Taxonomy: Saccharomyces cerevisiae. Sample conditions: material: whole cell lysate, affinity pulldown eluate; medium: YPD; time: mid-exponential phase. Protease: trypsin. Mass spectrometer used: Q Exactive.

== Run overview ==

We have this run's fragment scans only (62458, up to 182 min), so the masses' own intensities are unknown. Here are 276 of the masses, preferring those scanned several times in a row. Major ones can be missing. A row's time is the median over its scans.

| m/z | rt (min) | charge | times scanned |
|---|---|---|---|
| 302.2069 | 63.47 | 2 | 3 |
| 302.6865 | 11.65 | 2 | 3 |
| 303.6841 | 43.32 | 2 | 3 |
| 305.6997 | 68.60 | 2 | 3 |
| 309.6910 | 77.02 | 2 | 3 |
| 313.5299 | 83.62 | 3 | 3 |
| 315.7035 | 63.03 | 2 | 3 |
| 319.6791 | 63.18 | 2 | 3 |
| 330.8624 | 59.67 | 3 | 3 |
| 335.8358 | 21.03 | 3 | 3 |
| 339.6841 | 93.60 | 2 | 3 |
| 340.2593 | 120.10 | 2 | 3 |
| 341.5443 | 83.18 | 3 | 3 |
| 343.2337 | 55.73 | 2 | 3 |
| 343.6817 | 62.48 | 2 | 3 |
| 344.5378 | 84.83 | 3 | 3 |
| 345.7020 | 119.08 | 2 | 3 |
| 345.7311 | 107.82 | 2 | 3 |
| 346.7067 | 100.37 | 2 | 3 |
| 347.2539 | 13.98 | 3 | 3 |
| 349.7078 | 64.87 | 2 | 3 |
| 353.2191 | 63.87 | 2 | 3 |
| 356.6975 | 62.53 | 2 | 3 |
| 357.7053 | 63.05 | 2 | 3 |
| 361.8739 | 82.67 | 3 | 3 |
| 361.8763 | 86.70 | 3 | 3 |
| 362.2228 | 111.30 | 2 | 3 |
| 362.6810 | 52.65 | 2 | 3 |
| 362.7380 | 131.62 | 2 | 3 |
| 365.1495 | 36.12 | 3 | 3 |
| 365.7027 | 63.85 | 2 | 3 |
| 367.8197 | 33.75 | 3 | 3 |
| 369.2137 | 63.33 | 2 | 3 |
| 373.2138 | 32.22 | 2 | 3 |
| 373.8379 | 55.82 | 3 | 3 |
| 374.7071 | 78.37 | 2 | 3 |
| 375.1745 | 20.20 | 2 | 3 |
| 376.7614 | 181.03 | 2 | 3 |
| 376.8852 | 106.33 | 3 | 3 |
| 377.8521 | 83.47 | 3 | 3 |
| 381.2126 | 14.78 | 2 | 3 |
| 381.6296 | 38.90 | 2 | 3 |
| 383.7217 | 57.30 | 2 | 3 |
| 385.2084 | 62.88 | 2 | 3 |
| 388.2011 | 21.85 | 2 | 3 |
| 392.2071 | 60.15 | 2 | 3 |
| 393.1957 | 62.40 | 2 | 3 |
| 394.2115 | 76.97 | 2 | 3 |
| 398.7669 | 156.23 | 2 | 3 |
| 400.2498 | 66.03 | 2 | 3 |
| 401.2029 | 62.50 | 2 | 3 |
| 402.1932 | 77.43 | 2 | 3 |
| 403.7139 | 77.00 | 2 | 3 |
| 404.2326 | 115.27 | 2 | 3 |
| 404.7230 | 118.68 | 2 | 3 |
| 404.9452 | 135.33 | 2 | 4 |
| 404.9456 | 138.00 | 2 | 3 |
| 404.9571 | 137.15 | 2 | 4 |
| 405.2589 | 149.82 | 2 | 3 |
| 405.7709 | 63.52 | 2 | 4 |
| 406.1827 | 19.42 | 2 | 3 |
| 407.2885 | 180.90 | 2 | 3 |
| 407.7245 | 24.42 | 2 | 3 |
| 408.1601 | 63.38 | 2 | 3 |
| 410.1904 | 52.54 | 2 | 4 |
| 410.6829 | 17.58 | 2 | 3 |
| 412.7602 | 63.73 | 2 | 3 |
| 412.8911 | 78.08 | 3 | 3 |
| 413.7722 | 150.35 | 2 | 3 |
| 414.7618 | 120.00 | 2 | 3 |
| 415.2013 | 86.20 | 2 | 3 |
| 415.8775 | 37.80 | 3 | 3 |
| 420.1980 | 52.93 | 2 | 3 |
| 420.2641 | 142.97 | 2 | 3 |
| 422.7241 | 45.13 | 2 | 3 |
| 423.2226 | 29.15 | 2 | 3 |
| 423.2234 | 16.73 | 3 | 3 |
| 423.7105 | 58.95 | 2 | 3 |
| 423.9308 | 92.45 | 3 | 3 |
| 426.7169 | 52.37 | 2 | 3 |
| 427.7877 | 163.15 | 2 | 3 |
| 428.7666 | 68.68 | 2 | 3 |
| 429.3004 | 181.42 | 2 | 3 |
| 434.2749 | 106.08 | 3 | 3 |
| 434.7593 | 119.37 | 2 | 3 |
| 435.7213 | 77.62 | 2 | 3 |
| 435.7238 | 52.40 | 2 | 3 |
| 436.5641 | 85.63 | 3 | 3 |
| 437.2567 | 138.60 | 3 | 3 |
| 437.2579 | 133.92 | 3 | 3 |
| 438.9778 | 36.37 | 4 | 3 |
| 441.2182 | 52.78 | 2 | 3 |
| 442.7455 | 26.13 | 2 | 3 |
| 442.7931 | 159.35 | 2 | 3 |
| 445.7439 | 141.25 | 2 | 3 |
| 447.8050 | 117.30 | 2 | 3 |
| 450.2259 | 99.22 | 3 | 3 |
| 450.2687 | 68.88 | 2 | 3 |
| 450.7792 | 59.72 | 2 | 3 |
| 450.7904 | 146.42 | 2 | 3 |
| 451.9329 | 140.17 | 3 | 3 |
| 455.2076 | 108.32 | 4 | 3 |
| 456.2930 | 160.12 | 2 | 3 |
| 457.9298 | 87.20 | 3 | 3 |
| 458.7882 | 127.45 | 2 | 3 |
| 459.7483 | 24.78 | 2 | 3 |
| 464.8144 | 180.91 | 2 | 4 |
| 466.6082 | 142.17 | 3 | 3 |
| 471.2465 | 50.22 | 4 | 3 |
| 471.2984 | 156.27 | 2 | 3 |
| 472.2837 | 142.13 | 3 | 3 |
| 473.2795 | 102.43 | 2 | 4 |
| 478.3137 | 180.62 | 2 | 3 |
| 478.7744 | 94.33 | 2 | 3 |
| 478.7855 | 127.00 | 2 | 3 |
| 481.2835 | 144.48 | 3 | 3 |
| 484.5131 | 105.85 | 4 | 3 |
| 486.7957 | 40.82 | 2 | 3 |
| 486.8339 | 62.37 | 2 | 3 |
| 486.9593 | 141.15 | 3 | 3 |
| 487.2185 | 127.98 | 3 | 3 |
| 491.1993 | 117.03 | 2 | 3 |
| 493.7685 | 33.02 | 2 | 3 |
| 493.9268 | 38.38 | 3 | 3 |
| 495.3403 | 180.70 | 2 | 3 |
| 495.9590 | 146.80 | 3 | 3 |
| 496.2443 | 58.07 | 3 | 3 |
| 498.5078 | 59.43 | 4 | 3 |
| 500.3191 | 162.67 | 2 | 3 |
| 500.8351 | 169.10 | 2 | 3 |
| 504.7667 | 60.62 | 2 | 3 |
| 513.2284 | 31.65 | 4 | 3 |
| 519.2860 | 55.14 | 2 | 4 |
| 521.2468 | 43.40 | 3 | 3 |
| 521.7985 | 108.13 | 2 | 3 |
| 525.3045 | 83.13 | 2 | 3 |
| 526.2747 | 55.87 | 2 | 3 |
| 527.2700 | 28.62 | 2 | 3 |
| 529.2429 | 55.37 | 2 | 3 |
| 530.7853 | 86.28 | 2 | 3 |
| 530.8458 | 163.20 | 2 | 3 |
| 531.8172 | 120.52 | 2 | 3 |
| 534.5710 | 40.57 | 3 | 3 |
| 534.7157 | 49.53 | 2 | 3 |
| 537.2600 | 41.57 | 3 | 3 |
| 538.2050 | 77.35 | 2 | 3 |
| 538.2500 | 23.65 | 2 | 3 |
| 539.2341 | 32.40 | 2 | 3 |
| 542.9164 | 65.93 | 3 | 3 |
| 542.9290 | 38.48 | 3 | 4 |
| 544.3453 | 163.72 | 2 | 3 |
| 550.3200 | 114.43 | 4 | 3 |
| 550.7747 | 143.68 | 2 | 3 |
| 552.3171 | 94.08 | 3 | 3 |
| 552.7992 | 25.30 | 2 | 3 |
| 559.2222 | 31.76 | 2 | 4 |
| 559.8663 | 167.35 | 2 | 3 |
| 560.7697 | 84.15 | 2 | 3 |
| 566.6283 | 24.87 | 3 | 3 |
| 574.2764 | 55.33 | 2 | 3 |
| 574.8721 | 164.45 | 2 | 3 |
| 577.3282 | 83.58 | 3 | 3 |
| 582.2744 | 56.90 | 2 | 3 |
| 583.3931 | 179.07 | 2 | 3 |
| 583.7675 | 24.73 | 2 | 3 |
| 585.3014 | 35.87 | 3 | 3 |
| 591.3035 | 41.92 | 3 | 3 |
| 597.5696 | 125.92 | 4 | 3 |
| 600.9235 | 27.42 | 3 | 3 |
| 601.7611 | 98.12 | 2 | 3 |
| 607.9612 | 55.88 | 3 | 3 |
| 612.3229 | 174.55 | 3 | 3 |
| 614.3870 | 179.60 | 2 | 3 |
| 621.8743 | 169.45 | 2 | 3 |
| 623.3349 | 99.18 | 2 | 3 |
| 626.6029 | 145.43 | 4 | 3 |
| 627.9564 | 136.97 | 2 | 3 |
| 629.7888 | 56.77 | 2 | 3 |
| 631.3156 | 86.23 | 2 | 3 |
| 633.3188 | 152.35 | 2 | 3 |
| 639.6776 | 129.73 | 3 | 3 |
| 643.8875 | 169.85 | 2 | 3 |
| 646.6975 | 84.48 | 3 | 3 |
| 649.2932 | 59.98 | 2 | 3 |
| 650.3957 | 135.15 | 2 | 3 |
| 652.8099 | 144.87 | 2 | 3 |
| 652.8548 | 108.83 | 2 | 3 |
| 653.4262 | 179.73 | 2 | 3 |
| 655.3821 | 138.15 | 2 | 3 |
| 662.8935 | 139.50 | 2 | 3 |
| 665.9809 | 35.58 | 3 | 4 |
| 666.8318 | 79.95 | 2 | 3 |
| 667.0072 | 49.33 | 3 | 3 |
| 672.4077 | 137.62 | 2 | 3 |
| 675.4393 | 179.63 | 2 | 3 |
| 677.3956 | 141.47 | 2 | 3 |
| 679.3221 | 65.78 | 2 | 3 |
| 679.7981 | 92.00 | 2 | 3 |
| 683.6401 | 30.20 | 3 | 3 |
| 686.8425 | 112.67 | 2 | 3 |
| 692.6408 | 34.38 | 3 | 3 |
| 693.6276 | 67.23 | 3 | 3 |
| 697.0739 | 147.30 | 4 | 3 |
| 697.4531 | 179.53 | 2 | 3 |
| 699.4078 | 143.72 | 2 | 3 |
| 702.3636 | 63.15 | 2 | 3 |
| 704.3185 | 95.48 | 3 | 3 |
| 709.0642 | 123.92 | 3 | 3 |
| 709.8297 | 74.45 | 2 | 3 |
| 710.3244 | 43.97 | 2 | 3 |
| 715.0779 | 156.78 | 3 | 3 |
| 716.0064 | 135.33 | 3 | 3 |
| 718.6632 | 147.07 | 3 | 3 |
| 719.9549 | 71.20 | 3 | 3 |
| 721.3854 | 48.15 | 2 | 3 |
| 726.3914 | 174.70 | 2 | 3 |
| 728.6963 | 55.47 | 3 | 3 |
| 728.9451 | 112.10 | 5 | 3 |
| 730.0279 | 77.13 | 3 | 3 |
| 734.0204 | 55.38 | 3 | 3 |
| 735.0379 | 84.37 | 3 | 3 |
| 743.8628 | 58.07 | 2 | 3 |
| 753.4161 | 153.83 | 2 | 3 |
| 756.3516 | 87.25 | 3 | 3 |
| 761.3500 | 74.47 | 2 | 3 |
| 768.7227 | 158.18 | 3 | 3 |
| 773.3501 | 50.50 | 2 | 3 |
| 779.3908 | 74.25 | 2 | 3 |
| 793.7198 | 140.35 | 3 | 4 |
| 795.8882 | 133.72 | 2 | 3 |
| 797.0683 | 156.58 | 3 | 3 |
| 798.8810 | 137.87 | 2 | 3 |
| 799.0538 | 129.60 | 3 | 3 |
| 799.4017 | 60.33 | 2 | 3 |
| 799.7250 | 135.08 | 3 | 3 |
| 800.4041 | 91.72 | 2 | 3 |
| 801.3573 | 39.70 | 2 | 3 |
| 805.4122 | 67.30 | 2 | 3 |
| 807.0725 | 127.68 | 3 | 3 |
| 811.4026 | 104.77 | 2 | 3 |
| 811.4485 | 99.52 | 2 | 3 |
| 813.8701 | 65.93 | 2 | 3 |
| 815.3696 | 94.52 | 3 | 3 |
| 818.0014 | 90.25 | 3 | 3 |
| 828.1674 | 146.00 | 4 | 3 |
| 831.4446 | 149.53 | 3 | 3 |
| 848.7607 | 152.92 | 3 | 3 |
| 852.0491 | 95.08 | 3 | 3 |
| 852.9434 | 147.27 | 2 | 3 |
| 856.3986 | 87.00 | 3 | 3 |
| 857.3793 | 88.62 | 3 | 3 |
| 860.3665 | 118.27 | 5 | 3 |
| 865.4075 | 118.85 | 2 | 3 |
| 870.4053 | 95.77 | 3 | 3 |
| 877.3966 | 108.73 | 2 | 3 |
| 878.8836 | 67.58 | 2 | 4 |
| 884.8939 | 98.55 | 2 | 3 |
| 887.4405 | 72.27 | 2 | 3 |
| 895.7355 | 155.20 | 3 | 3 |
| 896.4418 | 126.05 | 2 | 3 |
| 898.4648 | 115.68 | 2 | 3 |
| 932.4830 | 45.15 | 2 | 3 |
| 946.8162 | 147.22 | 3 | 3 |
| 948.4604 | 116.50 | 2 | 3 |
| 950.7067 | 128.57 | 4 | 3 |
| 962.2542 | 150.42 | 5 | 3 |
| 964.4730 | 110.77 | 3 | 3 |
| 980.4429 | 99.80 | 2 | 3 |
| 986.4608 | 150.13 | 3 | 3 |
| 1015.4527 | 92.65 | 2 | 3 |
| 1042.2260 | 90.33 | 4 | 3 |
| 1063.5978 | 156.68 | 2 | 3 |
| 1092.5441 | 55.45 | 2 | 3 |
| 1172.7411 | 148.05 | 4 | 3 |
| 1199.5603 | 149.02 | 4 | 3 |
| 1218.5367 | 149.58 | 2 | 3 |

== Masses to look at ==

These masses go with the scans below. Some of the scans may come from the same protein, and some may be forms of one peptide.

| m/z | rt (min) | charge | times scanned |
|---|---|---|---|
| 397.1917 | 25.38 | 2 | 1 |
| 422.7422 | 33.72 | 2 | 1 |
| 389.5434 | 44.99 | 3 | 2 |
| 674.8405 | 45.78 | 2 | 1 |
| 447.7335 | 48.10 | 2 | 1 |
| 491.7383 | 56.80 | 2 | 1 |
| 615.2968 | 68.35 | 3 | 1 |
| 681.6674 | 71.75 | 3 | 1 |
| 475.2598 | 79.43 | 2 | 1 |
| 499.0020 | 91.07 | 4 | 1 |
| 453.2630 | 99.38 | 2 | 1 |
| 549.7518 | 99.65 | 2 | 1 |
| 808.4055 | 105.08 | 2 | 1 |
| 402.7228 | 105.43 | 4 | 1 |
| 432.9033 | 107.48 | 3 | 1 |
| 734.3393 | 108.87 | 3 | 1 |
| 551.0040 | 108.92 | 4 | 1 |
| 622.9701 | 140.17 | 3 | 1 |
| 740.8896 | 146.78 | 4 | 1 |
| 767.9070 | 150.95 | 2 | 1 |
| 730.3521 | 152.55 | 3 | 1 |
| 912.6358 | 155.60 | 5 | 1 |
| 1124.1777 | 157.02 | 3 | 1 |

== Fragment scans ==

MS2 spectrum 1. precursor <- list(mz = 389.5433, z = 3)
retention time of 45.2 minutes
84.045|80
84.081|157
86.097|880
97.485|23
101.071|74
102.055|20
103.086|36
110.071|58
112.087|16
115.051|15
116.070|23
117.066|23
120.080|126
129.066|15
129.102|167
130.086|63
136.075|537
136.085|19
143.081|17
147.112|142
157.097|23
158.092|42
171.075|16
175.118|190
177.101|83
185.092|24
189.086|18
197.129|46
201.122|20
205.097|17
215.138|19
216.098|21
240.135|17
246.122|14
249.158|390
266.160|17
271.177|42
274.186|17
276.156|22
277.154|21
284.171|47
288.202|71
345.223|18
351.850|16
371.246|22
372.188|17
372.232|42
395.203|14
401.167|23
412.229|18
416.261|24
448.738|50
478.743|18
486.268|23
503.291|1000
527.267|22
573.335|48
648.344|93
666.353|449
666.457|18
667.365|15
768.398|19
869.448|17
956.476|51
Assigned peaks:
- 84.045: Imm-Q-17
- 84.081: Imm-K-17
- 86.097: Imm-L/I
- 101.071: Imm-Q
- 110.071: Imm-H
- 129.102: y1-18
- 130.086: y1-17
- 147.112: y1
- 266.160: y2-18
- 284.171: y2
- 351.850: y9(3+)
- 395.203: y3-17
- 401.167: PSTD internal
- 412.229: y3
- 478.743: y8(2+)
- 527.267: y9(2+)
- 768.398: y6
- 869.448: y7
- 956.476: y8
Leading candidate: LPSTDQLQHK (very high)
Source protein: Ferric/cupric reductase transmembrane component 1 (FRE1, P32791)

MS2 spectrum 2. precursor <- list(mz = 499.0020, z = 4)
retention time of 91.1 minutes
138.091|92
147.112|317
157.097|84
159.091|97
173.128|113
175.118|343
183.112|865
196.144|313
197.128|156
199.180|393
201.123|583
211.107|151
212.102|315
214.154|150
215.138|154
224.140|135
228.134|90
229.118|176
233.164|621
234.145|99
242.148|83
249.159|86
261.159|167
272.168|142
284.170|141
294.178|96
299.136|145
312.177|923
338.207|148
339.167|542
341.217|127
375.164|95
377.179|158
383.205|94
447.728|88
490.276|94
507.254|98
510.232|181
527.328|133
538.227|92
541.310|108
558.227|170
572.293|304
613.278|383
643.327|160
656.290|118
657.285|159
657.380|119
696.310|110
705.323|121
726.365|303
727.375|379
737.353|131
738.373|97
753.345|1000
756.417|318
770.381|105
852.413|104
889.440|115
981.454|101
Assigned peaks: no ion series assigned
Leading candidate: not identified

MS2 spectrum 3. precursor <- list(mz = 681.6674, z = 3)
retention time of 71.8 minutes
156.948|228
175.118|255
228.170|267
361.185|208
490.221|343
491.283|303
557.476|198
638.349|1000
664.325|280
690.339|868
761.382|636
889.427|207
Assigned peaks:
- 175.118: y1
- 228.170: b2
- 361.185: y3
- 490.221: y4
- 690.339: y6
- 761.382: y7
- 889.427: y8
Leading candidate: KVPNNWQTGEQASLEEGR (high)
Source protein: Protein EMP47 (EMP47, P43555)

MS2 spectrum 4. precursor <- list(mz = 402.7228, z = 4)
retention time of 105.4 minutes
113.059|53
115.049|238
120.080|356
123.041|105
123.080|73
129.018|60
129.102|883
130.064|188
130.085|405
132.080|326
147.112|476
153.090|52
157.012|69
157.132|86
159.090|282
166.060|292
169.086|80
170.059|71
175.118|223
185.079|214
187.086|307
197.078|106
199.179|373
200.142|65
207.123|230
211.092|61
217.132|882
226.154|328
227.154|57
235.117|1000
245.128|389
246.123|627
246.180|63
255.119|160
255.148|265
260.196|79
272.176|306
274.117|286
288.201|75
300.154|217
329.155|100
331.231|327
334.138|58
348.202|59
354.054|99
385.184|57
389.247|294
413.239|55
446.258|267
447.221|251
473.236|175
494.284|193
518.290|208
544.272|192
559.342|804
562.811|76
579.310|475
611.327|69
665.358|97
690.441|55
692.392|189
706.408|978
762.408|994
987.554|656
Assigned peaks:
- 120.080: Imm-F
- 159.090: Imm-W
- 175.118: y1
- 246.123: a2
- 274.117: b2
- 288.201: y2
- 348.202: LPH internal
- 389.247: y3
- 494.284: y8(2+)
- 518.290: y4
- 562.811: y9(2+)
- 665.358: y5
- 762.408: y6
- 987.554: y8
Leading candidate: SWLPHPKPFETLR (very high)
Source protein: Kelch repeat-containing protein 3 (KEL3, Q08979)

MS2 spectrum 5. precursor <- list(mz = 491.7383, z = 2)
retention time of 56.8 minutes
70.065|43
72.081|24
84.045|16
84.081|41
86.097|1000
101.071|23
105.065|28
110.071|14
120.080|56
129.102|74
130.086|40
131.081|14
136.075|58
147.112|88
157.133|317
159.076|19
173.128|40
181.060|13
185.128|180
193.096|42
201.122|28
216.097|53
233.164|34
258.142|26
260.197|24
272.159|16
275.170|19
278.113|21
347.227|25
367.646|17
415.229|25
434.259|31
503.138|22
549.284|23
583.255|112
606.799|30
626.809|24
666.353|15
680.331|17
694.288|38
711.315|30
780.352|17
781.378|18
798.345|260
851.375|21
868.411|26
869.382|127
Assigned peaks:
- 84.045: Imm-Q-17
- 84.081: Imm-K-17
- 86.097: Imm-L/I
- 101.071: Imm-Q
- 129.102: y1-18
- 130.086: y1-17
- 131.081: AS-28 internal
- 147.112: y1
- 157.133: a2
- 159.076: AS internal
- 173.128: SI-28 internal
- 185.128: b2
- 201.122: SI internal
- 216.097: SQ internal
- 260.197: y2
- 272.159: b3
- 347.227: y3
- 434.259: y4
- 583.255: y5
- 694.288: y6-17
- 711.315: y6
- 798.345: y7
- 851.375: y8-18
- 869.382: y8
Leading candidate: LASQC[+45.9877]SSIK (very high)
Source protein: Ferric/cupric reductase transmembrane component 1 (FRE1, P32791)

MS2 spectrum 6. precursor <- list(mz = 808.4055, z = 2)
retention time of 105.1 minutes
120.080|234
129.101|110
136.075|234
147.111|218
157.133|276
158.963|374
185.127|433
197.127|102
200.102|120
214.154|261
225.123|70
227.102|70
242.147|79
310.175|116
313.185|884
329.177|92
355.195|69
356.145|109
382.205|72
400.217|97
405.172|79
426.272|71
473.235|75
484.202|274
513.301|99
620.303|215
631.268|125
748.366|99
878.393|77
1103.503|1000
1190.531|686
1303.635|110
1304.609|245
Assigned peaks:
- 120.080: Imm-F
- 129.101: y1-18
- 136.075: Imm-Y
- 147.111: y1
- 157.133: a2
- 185.127: b2
- 200.102: AQ internal
- 214.154: QL-28 internal
- 227.102: PE internal
- 242.147: QL internal
- 310.175: y2
- 313.185: b3
- 329.177: QLS internal
- 356.145: PEE internal
- 400.217: AQLS internal
- 405.172: EQF internal
- 426.272: b4
- 473.235: y3
- 484.202: PEEQ internal
- 513.301: b5
- 620.303: y4
- 631.268: PEEQF internal
- 748.366: y5
- 1103.503: y8
- 1190.531: y9
- 1303.635: y10
Leading candidate: LAQLSPEEQFYYK (very high)
Source protein: Protein EAR1 (EAR1, Q03212)

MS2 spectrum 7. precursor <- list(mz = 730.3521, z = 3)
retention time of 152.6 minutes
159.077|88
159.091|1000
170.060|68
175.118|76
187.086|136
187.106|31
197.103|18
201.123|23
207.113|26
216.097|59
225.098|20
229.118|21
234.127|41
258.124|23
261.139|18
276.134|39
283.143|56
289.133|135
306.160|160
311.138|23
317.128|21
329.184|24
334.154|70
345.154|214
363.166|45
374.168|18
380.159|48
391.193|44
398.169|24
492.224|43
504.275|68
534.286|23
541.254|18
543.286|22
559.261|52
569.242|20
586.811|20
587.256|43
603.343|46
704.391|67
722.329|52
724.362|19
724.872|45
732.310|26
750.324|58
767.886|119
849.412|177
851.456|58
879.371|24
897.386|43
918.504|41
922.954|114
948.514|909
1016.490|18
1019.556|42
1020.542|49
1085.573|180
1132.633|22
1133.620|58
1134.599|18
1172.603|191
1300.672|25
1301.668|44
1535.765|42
Assigned peaks:
- 159.077: b2
- 159.091: Imm-W
- 175.118: y1
- 197.103: SH-28 internal
- 201.123: TV internal
- 216.097: QS internal
- 225.098: SH internal
- 258.124: AW internal
- 276.134: FQ internal
- 283.143: FY-28 internal
- 306.160: WF-28 internal
- 311.138: FY internal
- 334.154: WF internal
- 345.154: b3
- 363.166: SFQ internal
- 374.168: y3-17
- 380.159: FYS-18 internal
- 391.193: y3
- 398.169: FYS internal
- 492.224: b4
- 504.275: y4
- 534.286: y9-18(2+)
- 543.286: y9(2+)
- 586.811: y10(2+)
- 603.343: y5
- 704.391: y6
- 724.362: y12(2+)
- 767.886: y13(2+)
- 849.412: y14(2+)
- 851.456: y7
- 922.954: y15(2+)
- 948.514: y8
- 1085.573: y9
- 1172.603: y10
- 1300.672: y11
Leading candidate: SAWFYSFQSHPFTVLSER (very high)
Source protein: Ferric/cupric reductase transmembrane component 1 (FRE1, P32791)

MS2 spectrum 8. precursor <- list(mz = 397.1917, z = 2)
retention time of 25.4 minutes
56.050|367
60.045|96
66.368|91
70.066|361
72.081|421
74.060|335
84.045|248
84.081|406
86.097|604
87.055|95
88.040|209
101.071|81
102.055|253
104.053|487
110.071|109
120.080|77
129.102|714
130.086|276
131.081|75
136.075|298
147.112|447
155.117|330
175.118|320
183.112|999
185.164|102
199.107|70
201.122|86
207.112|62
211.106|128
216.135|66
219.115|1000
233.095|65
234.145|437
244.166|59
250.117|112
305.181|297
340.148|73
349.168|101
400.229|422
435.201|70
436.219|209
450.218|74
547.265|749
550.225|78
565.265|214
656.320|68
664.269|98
Assigned peaks:
- 60.045: Imm-S
- 72.081: Imm-V
- 84.045: Imm-E-18
- 84.081: Imm-K-17
- 102.055: a1
- 104.053: Imm-M
- 129.102: y1-18
- 130.086: y1-17
- 147.112: y1
- 201.122: a2
- 211.106: b2-18
- 216.135: y2-18
- 234.145: y2
- 305.181: y3
- 340.148: b3-18
- 436.219: y4
- 565.265: y5
Leading candidate: EVEMASK (high)
Source protein: Actin cytoskeleton-regulatory complex protein SLA1 (SLA1, P32790)

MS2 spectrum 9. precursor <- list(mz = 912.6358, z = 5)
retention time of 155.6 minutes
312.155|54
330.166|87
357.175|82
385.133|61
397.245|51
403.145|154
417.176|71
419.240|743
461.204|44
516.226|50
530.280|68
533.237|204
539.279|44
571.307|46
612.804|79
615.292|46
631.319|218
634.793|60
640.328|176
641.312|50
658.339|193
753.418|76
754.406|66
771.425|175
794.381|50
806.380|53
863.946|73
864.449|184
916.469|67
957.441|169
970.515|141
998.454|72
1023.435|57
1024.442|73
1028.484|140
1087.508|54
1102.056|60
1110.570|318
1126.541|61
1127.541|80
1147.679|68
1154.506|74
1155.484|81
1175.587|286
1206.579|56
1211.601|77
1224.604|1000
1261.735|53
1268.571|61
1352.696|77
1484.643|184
Assigned peaks: no ion series assigned
Leading candidate: not identified

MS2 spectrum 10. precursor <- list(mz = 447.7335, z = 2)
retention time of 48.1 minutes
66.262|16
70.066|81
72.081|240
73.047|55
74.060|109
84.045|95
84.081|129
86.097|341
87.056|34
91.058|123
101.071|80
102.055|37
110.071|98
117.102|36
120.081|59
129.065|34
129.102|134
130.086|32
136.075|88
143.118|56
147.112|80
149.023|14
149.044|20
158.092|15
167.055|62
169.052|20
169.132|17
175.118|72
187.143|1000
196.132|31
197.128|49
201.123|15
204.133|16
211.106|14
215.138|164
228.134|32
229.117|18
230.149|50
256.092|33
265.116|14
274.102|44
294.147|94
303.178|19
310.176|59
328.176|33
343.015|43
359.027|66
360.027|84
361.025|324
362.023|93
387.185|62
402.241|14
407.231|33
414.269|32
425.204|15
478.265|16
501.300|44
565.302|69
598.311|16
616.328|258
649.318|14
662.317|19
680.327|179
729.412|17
Assigned peaks:
- 74.060: a1
- 84.081: Imm-K-17
- 86.097: Imm-L/I
- 129.102: y1-18
- 130.086: y1-17
- 147.112: y1
- 187.143: a2
- 197.128: b2-18
- 201.123: LD-28 internal
- 215.138: b2
- 229.117: LD internal
- 230.149: y2-64
- 256.092: DSA-18 internal
- 274.102: DSA internal
- 294.147: y2
- 387.185: LDSA internal
- 407.231: y3
- 414.269: y4-64
- 478.265: y4
- 501.300: y5-64
- 565.302: y5
- 616.328: y6-64
- 662.317: y6-18
- 680.327: y6
- 729.412: y7-64
Leading candidate: TLDSALM[+15.9949]K (low); TIDSALM[+15.9949]K (low)
The sequence fits with Ile and with Leu.
Source protein: Ferric/cupric reductase transmembrane component 1 (FRE1, P32791) (or a close relative)

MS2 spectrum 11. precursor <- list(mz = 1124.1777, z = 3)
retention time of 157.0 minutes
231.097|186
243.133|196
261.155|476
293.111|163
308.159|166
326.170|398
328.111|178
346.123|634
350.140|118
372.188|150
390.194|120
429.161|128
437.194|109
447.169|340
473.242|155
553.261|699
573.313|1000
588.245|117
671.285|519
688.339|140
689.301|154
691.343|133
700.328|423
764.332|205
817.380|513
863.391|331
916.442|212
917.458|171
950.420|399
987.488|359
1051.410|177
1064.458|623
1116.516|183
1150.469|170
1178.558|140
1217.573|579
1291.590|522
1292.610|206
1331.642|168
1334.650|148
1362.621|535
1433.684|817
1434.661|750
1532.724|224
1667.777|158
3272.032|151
Assigned peaks:
- 231.097: TE internal
- 243.133: b2
- 261.155: y2
- 293.111: YE internal
- 326.170: b3-18
- 328.111: TED-18 internal
- 346.123: TED internal
- 372.188: y3-18
- 390.194: y3
- 447.169: TEDT internal
- 553.261: y4
- 588.245: b5
- 671.285: b6-18
- 689.301: b6
- 700.328: y5
- 764.332: PHDWEV internal
- 863.391: y6
- 950.420: y7
- 1064.458: y8
- 1291.590: y10
- 1362.621: y11
- 1433.684: y12
- 1532.724: y13
Leading candidate: EITEDTPSSDPHDWEVVAANLNSYFYENK (very high)
Source protein: Protein COS8 (COS8, P38723)

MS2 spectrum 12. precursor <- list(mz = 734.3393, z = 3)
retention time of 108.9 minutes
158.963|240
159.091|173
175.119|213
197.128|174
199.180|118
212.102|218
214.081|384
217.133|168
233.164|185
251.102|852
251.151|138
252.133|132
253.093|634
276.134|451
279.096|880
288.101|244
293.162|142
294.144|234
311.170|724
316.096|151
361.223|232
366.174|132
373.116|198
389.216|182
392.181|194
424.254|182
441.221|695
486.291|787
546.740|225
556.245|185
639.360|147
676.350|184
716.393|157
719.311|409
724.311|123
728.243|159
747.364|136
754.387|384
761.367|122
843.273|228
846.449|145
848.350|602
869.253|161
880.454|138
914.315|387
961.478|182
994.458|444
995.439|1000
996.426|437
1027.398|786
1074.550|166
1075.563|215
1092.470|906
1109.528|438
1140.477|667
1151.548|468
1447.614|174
Assigned peaks:
- 175.119: y1
- 276.134: b3
- 361.223: a4
- 366.174: IHD internal
- 389.216: b4
- 441.221: y3
- 546.740: y8(2+)
- 556.245: y4
- 639.360: b6
- 719.311: y5
- 724.311: y11(2+)
- 754.387: b7
- 848.350: y6
- 1092.470: y8
- 1109.528: b10
- 1447.614: y11
Leading candidate: GAFIIHDPEEPFEYDHER (very high)
Source protein: Iron transport multicopper oxidase FET5 (FET5, P43561)

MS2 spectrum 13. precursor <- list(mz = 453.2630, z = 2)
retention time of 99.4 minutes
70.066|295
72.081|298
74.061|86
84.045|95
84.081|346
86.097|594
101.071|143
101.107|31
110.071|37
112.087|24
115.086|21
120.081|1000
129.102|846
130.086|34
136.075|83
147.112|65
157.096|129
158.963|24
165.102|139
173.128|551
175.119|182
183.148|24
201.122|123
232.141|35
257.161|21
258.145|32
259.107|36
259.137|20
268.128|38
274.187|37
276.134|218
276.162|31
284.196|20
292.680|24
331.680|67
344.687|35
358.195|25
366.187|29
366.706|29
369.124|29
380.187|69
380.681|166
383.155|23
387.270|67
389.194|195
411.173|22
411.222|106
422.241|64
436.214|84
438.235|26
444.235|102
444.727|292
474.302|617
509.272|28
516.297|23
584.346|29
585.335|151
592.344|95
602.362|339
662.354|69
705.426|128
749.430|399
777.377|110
Assigned peaks:
- 72.081: Imm-V
- 84.045: Imm-Q-17
- 86.097: Imm-L/I
- 101.071: Imm-Q
- 112.087: Imm-R-17
- 120.081: Imm-F
- 129.102: a2
- 157.096: b2
- 173.128: SL-28 internal
- 175.119: y1
- 201.122: SL internal
- 257.161: y2-17
- 274.187: y2
- 276.134: FQ internal
- 292.680: y5-18(2+)
- 366.706: y6-17(2+)
- 387.270: y3
- 474.302: y4
- 584.346: y5-18
- 585.335: y5-17
- 602.362: y5
- 749.430: y6
Leading candidate: GVFQSLVR (very high)
Source protein: Ferric/cupric reductase transmembrane component 1 (FRE1, P32791)

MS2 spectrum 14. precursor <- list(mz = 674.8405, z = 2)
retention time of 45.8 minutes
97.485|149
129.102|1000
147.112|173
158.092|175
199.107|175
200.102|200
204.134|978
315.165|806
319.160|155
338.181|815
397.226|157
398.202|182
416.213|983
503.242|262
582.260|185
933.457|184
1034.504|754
Assigned peaks:
- 129.102: y1-18
- 147.112: y1
- 199.107: PT internal
- 204.134: y2
- 315.165: b3
- 319.160: y3
- 398.202: y4-18
- 416.213: y4
- 503.242: y5
- 933.457: b9
- 1034.504: y10
Leading candidate: KADPTYGISPN[+0.9840]GK (very high)
Source protein: DER1-like family member protein 1 (DFM1, Q12743)

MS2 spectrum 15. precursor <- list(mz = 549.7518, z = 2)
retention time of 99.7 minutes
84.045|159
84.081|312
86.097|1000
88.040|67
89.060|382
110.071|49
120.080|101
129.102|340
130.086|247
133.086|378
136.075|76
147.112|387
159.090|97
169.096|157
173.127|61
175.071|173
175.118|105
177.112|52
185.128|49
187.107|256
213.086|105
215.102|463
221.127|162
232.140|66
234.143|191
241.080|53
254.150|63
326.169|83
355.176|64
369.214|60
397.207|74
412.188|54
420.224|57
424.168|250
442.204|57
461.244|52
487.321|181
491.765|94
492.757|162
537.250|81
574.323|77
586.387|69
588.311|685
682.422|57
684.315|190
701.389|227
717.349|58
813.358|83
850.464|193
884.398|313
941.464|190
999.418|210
Assigned peaks:
- 84.045: Imm-E-18
- 84.081: Imm-K-17
- 86.097: Imm-L/I
- 88.040: Imm-D
- 120.080: Imm-F
- 129.102: y1-18
- 130.086: y1-17
- 147.112: y1
- 187.107: a2
- 215.102: b2
- 424.168: y4
- 537.250: y5
- 684.315: y6
- 813.358: y7
- 884.398: y8
- 999.418: y9
Leading candidate: VDAEFIGC[+45.9877]AK (very high)
Source protein: Actin cytoskeleton-regulatory complex protein SLA1 (SLA1, P32790)

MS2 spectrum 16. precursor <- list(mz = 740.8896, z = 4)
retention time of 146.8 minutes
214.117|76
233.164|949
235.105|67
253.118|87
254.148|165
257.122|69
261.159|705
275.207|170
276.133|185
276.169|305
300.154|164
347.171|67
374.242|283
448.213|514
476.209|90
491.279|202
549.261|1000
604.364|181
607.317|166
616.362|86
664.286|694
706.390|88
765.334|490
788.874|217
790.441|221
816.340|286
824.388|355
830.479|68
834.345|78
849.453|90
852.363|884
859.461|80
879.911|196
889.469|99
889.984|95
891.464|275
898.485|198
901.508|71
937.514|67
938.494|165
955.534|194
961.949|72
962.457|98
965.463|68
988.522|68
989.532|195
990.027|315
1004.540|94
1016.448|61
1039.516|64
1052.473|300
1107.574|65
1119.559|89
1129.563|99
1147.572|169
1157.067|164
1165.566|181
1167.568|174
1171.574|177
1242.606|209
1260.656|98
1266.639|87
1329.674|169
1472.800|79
Assigned peaks:
- 233.164: a2
- 261.159: b2
- 276.169: FK internal
- 374.242: b3
- 448.213: y4
- 549.261: y5
- 664.286: y6
- 765.334: y7
- 852.363: y8
- 898.485: b16(2+)
- 989.532: b18-18(2+)
- 990.027: b18-17(2+)
- 1052.473: y10
- 1165.566: y11
- 1472.800: b13
Leading candidate: LFIFKPNSPSILDHSVISISTDTGSER (high)
Source protein: Dolichyl-diphosphooligosaccharide--protein glycosyltransferase subunit 3 (OST3, P48439)
Probable second peptide in the scan: VNFDLGQVGEVFR (2+, m/z 740.38): b2 214.117, b4 476.209, y5 607.317, y8 891.464, y9 1004.540, y11 1266.639

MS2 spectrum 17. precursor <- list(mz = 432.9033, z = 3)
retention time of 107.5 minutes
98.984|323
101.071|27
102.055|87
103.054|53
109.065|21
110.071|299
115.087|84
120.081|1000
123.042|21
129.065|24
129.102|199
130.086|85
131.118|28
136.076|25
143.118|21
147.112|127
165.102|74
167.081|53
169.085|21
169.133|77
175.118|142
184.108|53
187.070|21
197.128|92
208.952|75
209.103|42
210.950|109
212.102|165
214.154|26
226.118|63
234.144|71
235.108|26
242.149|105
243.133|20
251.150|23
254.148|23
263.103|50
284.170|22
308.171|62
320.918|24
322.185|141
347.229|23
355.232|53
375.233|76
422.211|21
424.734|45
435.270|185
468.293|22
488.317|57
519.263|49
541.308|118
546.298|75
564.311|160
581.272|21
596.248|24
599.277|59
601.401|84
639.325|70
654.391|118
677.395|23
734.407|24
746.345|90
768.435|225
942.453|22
Assigned peaks:
- 101.071: Imm-Q
- 102.055: Imm-E
- 110.071: Imm-H
- 120.081: Imm-F
- 129.102: y1-18
- 130.086: y1-17
- 147.112: y1
- 214.154: a2
- 242.149: b2
- 284.170: y2
- 355.232: b3
- 581.272: y5-18
- 599.277: y5
- 746.345: y6
- 942.453: y8
Leading candidate: IQLPVFGEEHK (very high)
Source protein: Probable ATP-dependent RNA helicase DHR1 (ECM16, Q04217)

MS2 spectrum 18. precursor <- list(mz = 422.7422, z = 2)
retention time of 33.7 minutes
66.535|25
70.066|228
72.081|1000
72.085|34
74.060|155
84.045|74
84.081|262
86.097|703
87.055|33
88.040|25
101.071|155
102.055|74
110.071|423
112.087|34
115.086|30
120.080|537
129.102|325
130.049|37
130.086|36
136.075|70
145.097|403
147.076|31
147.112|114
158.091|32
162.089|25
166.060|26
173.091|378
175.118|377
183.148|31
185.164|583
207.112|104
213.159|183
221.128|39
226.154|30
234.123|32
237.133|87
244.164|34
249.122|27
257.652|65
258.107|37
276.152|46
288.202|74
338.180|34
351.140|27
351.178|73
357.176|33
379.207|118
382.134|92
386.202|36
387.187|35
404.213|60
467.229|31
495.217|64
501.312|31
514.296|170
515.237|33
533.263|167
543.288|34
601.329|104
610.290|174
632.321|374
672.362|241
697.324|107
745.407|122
Assigned peaks:
- 72.081: Imm-V
- 84.045: Imm-E-18
- 84.081: Imm-K-17
- 86.097: Imm-L/I
- 101.071: Imm-Q
- 102.055: Imm-E
- 129.102: y1-18
- 130.086: y1-17
- 147.112: y1
- 185.164: a2
- 213.159: b2
- 276.152: y2
- 357.176: VEQ internal
- 386.202: y3-18
- 387.187: y3-17
- 404.213: y3
- 515.237: y4-18
- 533.263: y4
- 632.321: y5
- 745.407: y6
Leading candidate: VLVEQEK (very high)
Source protein: Protein EMP47 (EMP47, P43555)

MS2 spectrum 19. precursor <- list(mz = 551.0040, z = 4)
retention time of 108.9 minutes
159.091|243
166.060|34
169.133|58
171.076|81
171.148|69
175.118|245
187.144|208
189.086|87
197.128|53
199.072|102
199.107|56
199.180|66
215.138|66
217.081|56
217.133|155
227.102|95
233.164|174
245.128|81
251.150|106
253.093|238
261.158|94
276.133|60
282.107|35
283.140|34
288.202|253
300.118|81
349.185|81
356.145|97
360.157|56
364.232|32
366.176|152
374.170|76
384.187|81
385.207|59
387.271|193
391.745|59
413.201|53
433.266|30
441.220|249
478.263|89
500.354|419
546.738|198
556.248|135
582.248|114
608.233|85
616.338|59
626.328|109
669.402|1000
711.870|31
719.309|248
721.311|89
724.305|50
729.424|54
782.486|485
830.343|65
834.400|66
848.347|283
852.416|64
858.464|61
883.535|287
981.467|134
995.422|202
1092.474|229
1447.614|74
Same neutral mass as scan 12, at another charge and at about the same time. Recurring here: that scan's y3, y4, y5, y6, y8, y8(2+), y11 and y11(2+).
Assigned peaks:
- 175.118: y1
- 276.133: b3
- 356.145: PEE internal
- 360.157: y5(2+)
- 364.232: IIH internal
- 366.176: IHD internal
- 374.170: EPF internal
- 441.220: y3
- 546.738: y8(2+)
- 556.248: y4
- 719.309: y5
- 724.305: y11(2+)
- 830.343: y6-18
- 848.347: y6
- 995.422: y7
- 1092.474: y8
- 1447.614: y11
Leading candidate: GAFIIHDPEEPFEYDHER (very high)
Source protein: Iron transport multicopper oxidase FET5 (FET5, P43561)

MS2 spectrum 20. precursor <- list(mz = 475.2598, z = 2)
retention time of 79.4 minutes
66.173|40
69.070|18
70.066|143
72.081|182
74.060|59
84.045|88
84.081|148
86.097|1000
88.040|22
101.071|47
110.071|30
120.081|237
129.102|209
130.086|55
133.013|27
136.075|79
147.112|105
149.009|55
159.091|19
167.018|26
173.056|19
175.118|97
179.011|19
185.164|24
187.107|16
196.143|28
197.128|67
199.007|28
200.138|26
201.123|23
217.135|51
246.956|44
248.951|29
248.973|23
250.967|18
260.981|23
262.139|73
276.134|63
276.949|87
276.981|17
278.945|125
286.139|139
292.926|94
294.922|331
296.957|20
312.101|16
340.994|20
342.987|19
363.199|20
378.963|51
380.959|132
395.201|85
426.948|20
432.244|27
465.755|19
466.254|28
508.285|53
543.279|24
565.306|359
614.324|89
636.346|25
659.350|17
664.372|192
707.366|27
Assigned peaks:
- 72.081: Imm-V
- 86.097: Imm-L/I
- 88.040: Imm-D
- 136.075: Imm-Y
- 173.056: b2
- 175.118: y1
- 286.139: b3
- 395.201: y3
- 466.254: prec-18(2+)
- 508.285: y4
- 565.306: y5
- 664.372: y6
Leading candidate: GDIVGIGYR (very high)
Source protein: Protein EAR1 (EAR1, Q03212)

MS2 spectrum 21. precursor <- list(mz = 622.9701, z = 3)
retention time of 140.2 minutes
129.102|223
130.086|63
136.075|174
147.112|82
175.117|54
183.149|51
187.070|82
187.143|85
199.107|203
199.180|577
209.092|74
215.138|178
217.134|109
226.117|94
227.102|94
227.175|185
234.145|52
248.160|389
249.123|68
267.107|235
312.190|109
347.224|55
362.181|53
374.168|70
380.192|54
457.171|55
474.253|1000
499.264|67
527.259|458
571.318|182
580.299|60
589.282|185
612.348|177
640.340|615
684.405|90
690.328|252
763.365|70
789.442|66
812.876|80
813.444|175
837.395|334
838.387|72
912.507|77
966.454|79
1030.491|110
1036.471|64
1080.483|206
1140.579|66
Assigned peaks:
- 129.102: y1-18
- 130.086: y1-17
- 147.112: y1
- 187.070: GE internal
- 199.107: PE-28 internal
- 209.092: PE-18 internal
- 227.102: PE internal
- 248.160: y2
- 249.123: FT internal
- 267.107: b2
- 362.181: b3-18
- 380.192: b3
- 474.253: y4
- 499.264: a4
- 527.259: b4
- 589.282: y5
- 612.348: a5
- 640.340: b5
- 690.328: y6
- 837.395: y7
- 1030.491: b9
- 1080.483: y10
Leading candidate: HELFIFGGEFTDPETK (very high)
Source protein: Kelch repeat-containing protein 3 (KEL3, Q08979)

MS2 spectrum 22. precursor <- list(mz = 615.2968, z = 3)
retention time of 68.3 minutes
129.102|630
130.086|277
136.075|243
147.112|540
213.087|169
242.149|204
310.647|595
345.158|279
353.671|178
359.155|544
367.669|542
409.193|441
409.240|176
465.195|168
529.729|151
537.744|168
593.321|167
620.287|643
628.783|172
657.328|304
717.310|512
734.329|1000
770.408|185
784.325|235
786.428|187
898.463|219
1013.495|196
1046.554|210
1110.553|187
Assigned peaks:
- 129.102: y1-18
- 130.086: y1-17
- 136.075: Imm-Y
- 147.112: y1
- 213.087: DP internal
- 242.149: QL internal
- 310.647: b5(2+)
- 359.155: b6-17(2+)
- 367.669: b6(2+)
- 409.193: b3
- 409.240: y3
- 465.195: b8-17(2+)
- 537.744: b9(2+)
- 620.287: b5
- 657.328: y5
- 717.310: b6-17
- 734.329: b6
- 770.408: y6
- 898.463: y7
- 1013.495: y8
- 1046.554: y9-64
- 1110.553: y9
Leading candidate: HRDPNNPDQLTM[+15.9949]YVK (very high)
Source protein: Ferric/cupric reductase transmembrane component 1 (FRE1, P32791)

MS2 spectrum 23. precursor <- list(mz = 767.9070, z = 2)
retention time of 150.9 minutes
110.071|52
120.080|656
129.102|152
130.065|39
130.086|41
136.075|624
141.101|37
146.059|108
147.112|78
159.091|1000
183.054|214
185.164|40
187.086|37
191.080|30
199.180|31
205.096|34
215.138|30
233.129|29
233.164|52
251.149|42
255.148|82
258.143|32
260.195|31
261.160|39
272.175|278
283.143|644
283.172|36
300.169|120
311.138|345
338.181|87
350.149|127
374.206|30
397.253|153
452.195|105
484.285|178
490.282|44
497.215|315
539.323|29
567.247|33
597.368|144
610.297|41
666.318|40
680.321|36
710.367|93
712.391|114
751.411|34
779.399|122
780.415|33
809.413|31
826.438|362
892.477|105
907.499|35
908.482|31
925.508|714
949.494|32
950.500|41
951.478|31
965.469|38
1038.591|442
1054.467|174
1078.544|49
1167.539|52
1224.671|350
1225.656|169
Assigned peaks:
- 110.071: Imm-H
- 120.080: Imm-F
- 129.102: y1-18
- 130.086: y1-17
- 136.075: Imm-Y
- 147.112: y1
- 159.091: Imm-W
- 251.149: HL internal
- 260.195: y2
- 272.175: WI-28 internal
- 283.143: a2
- 300.169: WI internal
- 311.138: b2
- 338.181: LSH internal
- 350.149: YW internal
- 397.253: y3
- 484.285: y4
- 497.215: b3
- 597.368: y5
- 610.297: b4
- 712.391: y6
- 809.413: y7-17
- 826.438: y7
- 907.499: y8-18
- 908.482: y8-17
- 925.508: y8
- 1038.591: y9
- 1224.671: y10
Leading candidate: FYWIVNDLSHLK (very high)
Source protein: Ferric/cupric reductase transmembrane component 1 (FRE1, P32791)

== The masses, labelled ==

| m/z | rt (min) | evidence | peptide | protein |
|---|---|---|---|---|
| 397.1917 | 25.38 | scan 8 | EVEMASK | SLA1 |
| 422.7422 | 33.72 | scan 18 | VLVEQEK | EMP47 |
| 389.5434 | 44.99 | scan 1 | LPSTDQLQHK | FRE1 |
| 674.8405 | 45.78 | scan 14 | KADPTYGISPN[+0.9840]GK | DFM1 |
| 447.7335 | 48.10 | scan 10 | TLDSALM[+15.9949]K (I or L uncertain) | FRE1 (or a close relative) |
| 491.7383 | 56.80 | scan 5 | LASQC[+45.9877]SSIK | FRE1 |
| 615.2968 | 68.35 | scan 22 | HRDPNNPDQLTM[+15.9949]YVK | FRE1 |
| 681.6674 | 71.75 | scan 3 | KVPNNWQTGEQASLEEGR | EMP47 |
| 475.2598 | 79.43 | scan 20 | GDIVGIGYR | EAR1 |
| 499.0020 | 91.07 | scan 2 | unlabelled | - |
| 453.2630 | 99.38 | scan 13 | GVFQSLVR | FRE1 |
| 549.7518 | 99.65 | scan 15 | VDAEFIGC[+45.9877]AK | SLA1 |
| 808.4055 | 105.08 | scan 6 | LAQLSPEEQFYYK | EAR1 |
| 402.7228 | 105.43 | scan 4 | SWLPHPKPFETLR | KEL3 |
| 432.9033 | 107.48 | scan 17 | IQLPVFGEEHK | ECM16 |
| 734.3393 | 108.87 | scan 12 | GAFIIHDPEEPFEYDHER | FET5 |
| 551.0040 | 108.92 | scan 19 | GAFIIHDPEEPFEYDHER | FET5 |
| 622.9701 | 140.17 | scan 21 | HELFIFGGEFTDPETK | KEL3 |
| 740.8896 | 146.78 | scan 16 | LFIFKPNSPSILDHSVISISTDTGSER | OST3 |
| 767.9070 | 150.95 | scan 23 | FYWIVNDLSHLK | FRE1 |
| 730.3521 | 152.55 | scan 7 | SAWFYSFQSHPFTVLSER | FRE1 |
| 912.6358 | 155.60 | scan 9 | unlabelled | - |
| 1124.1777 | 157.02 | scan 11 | EITEDTPSSDPHDWEVVAANLNSYFYENK | COS8 |

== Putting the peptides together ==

- Scans 1, 5, 7, 10, 13, 22 and 23: 7 peptides of Ferric/cupric reductase transmembrane component 1 (FRE1, P32791). These scans cover residues 71-87, 320-327, 453-485 and 552-573 of its 686 residues. 1 of the peptides could also come from a close relative.
- Scans 3 and 18: 2 peptides of Protein EMP47 (EMP47, P43555). These scans cover residues 54-71 and 386-392 of its 445 residues.
- Scans 4 and 21: 2 peptides of Kelch repeat-containing protein 3 (KEL3, Q08979). These scans cover residues 93-108 and 568-580 of its 651 residues.
- Scans 6 and 20: 2 peptides of Protein EAR1 (EAR1, Q03212). These scans cover residues 129-141 and 314-322 of its 550 residues.
- Scans 8 and 15: 2 peptides of Actin cytoskeleton-regulatory complex protein SLA1 (SLA1, P32790). These scans cover residues 347-353 and 509-518 of its 1244 residues.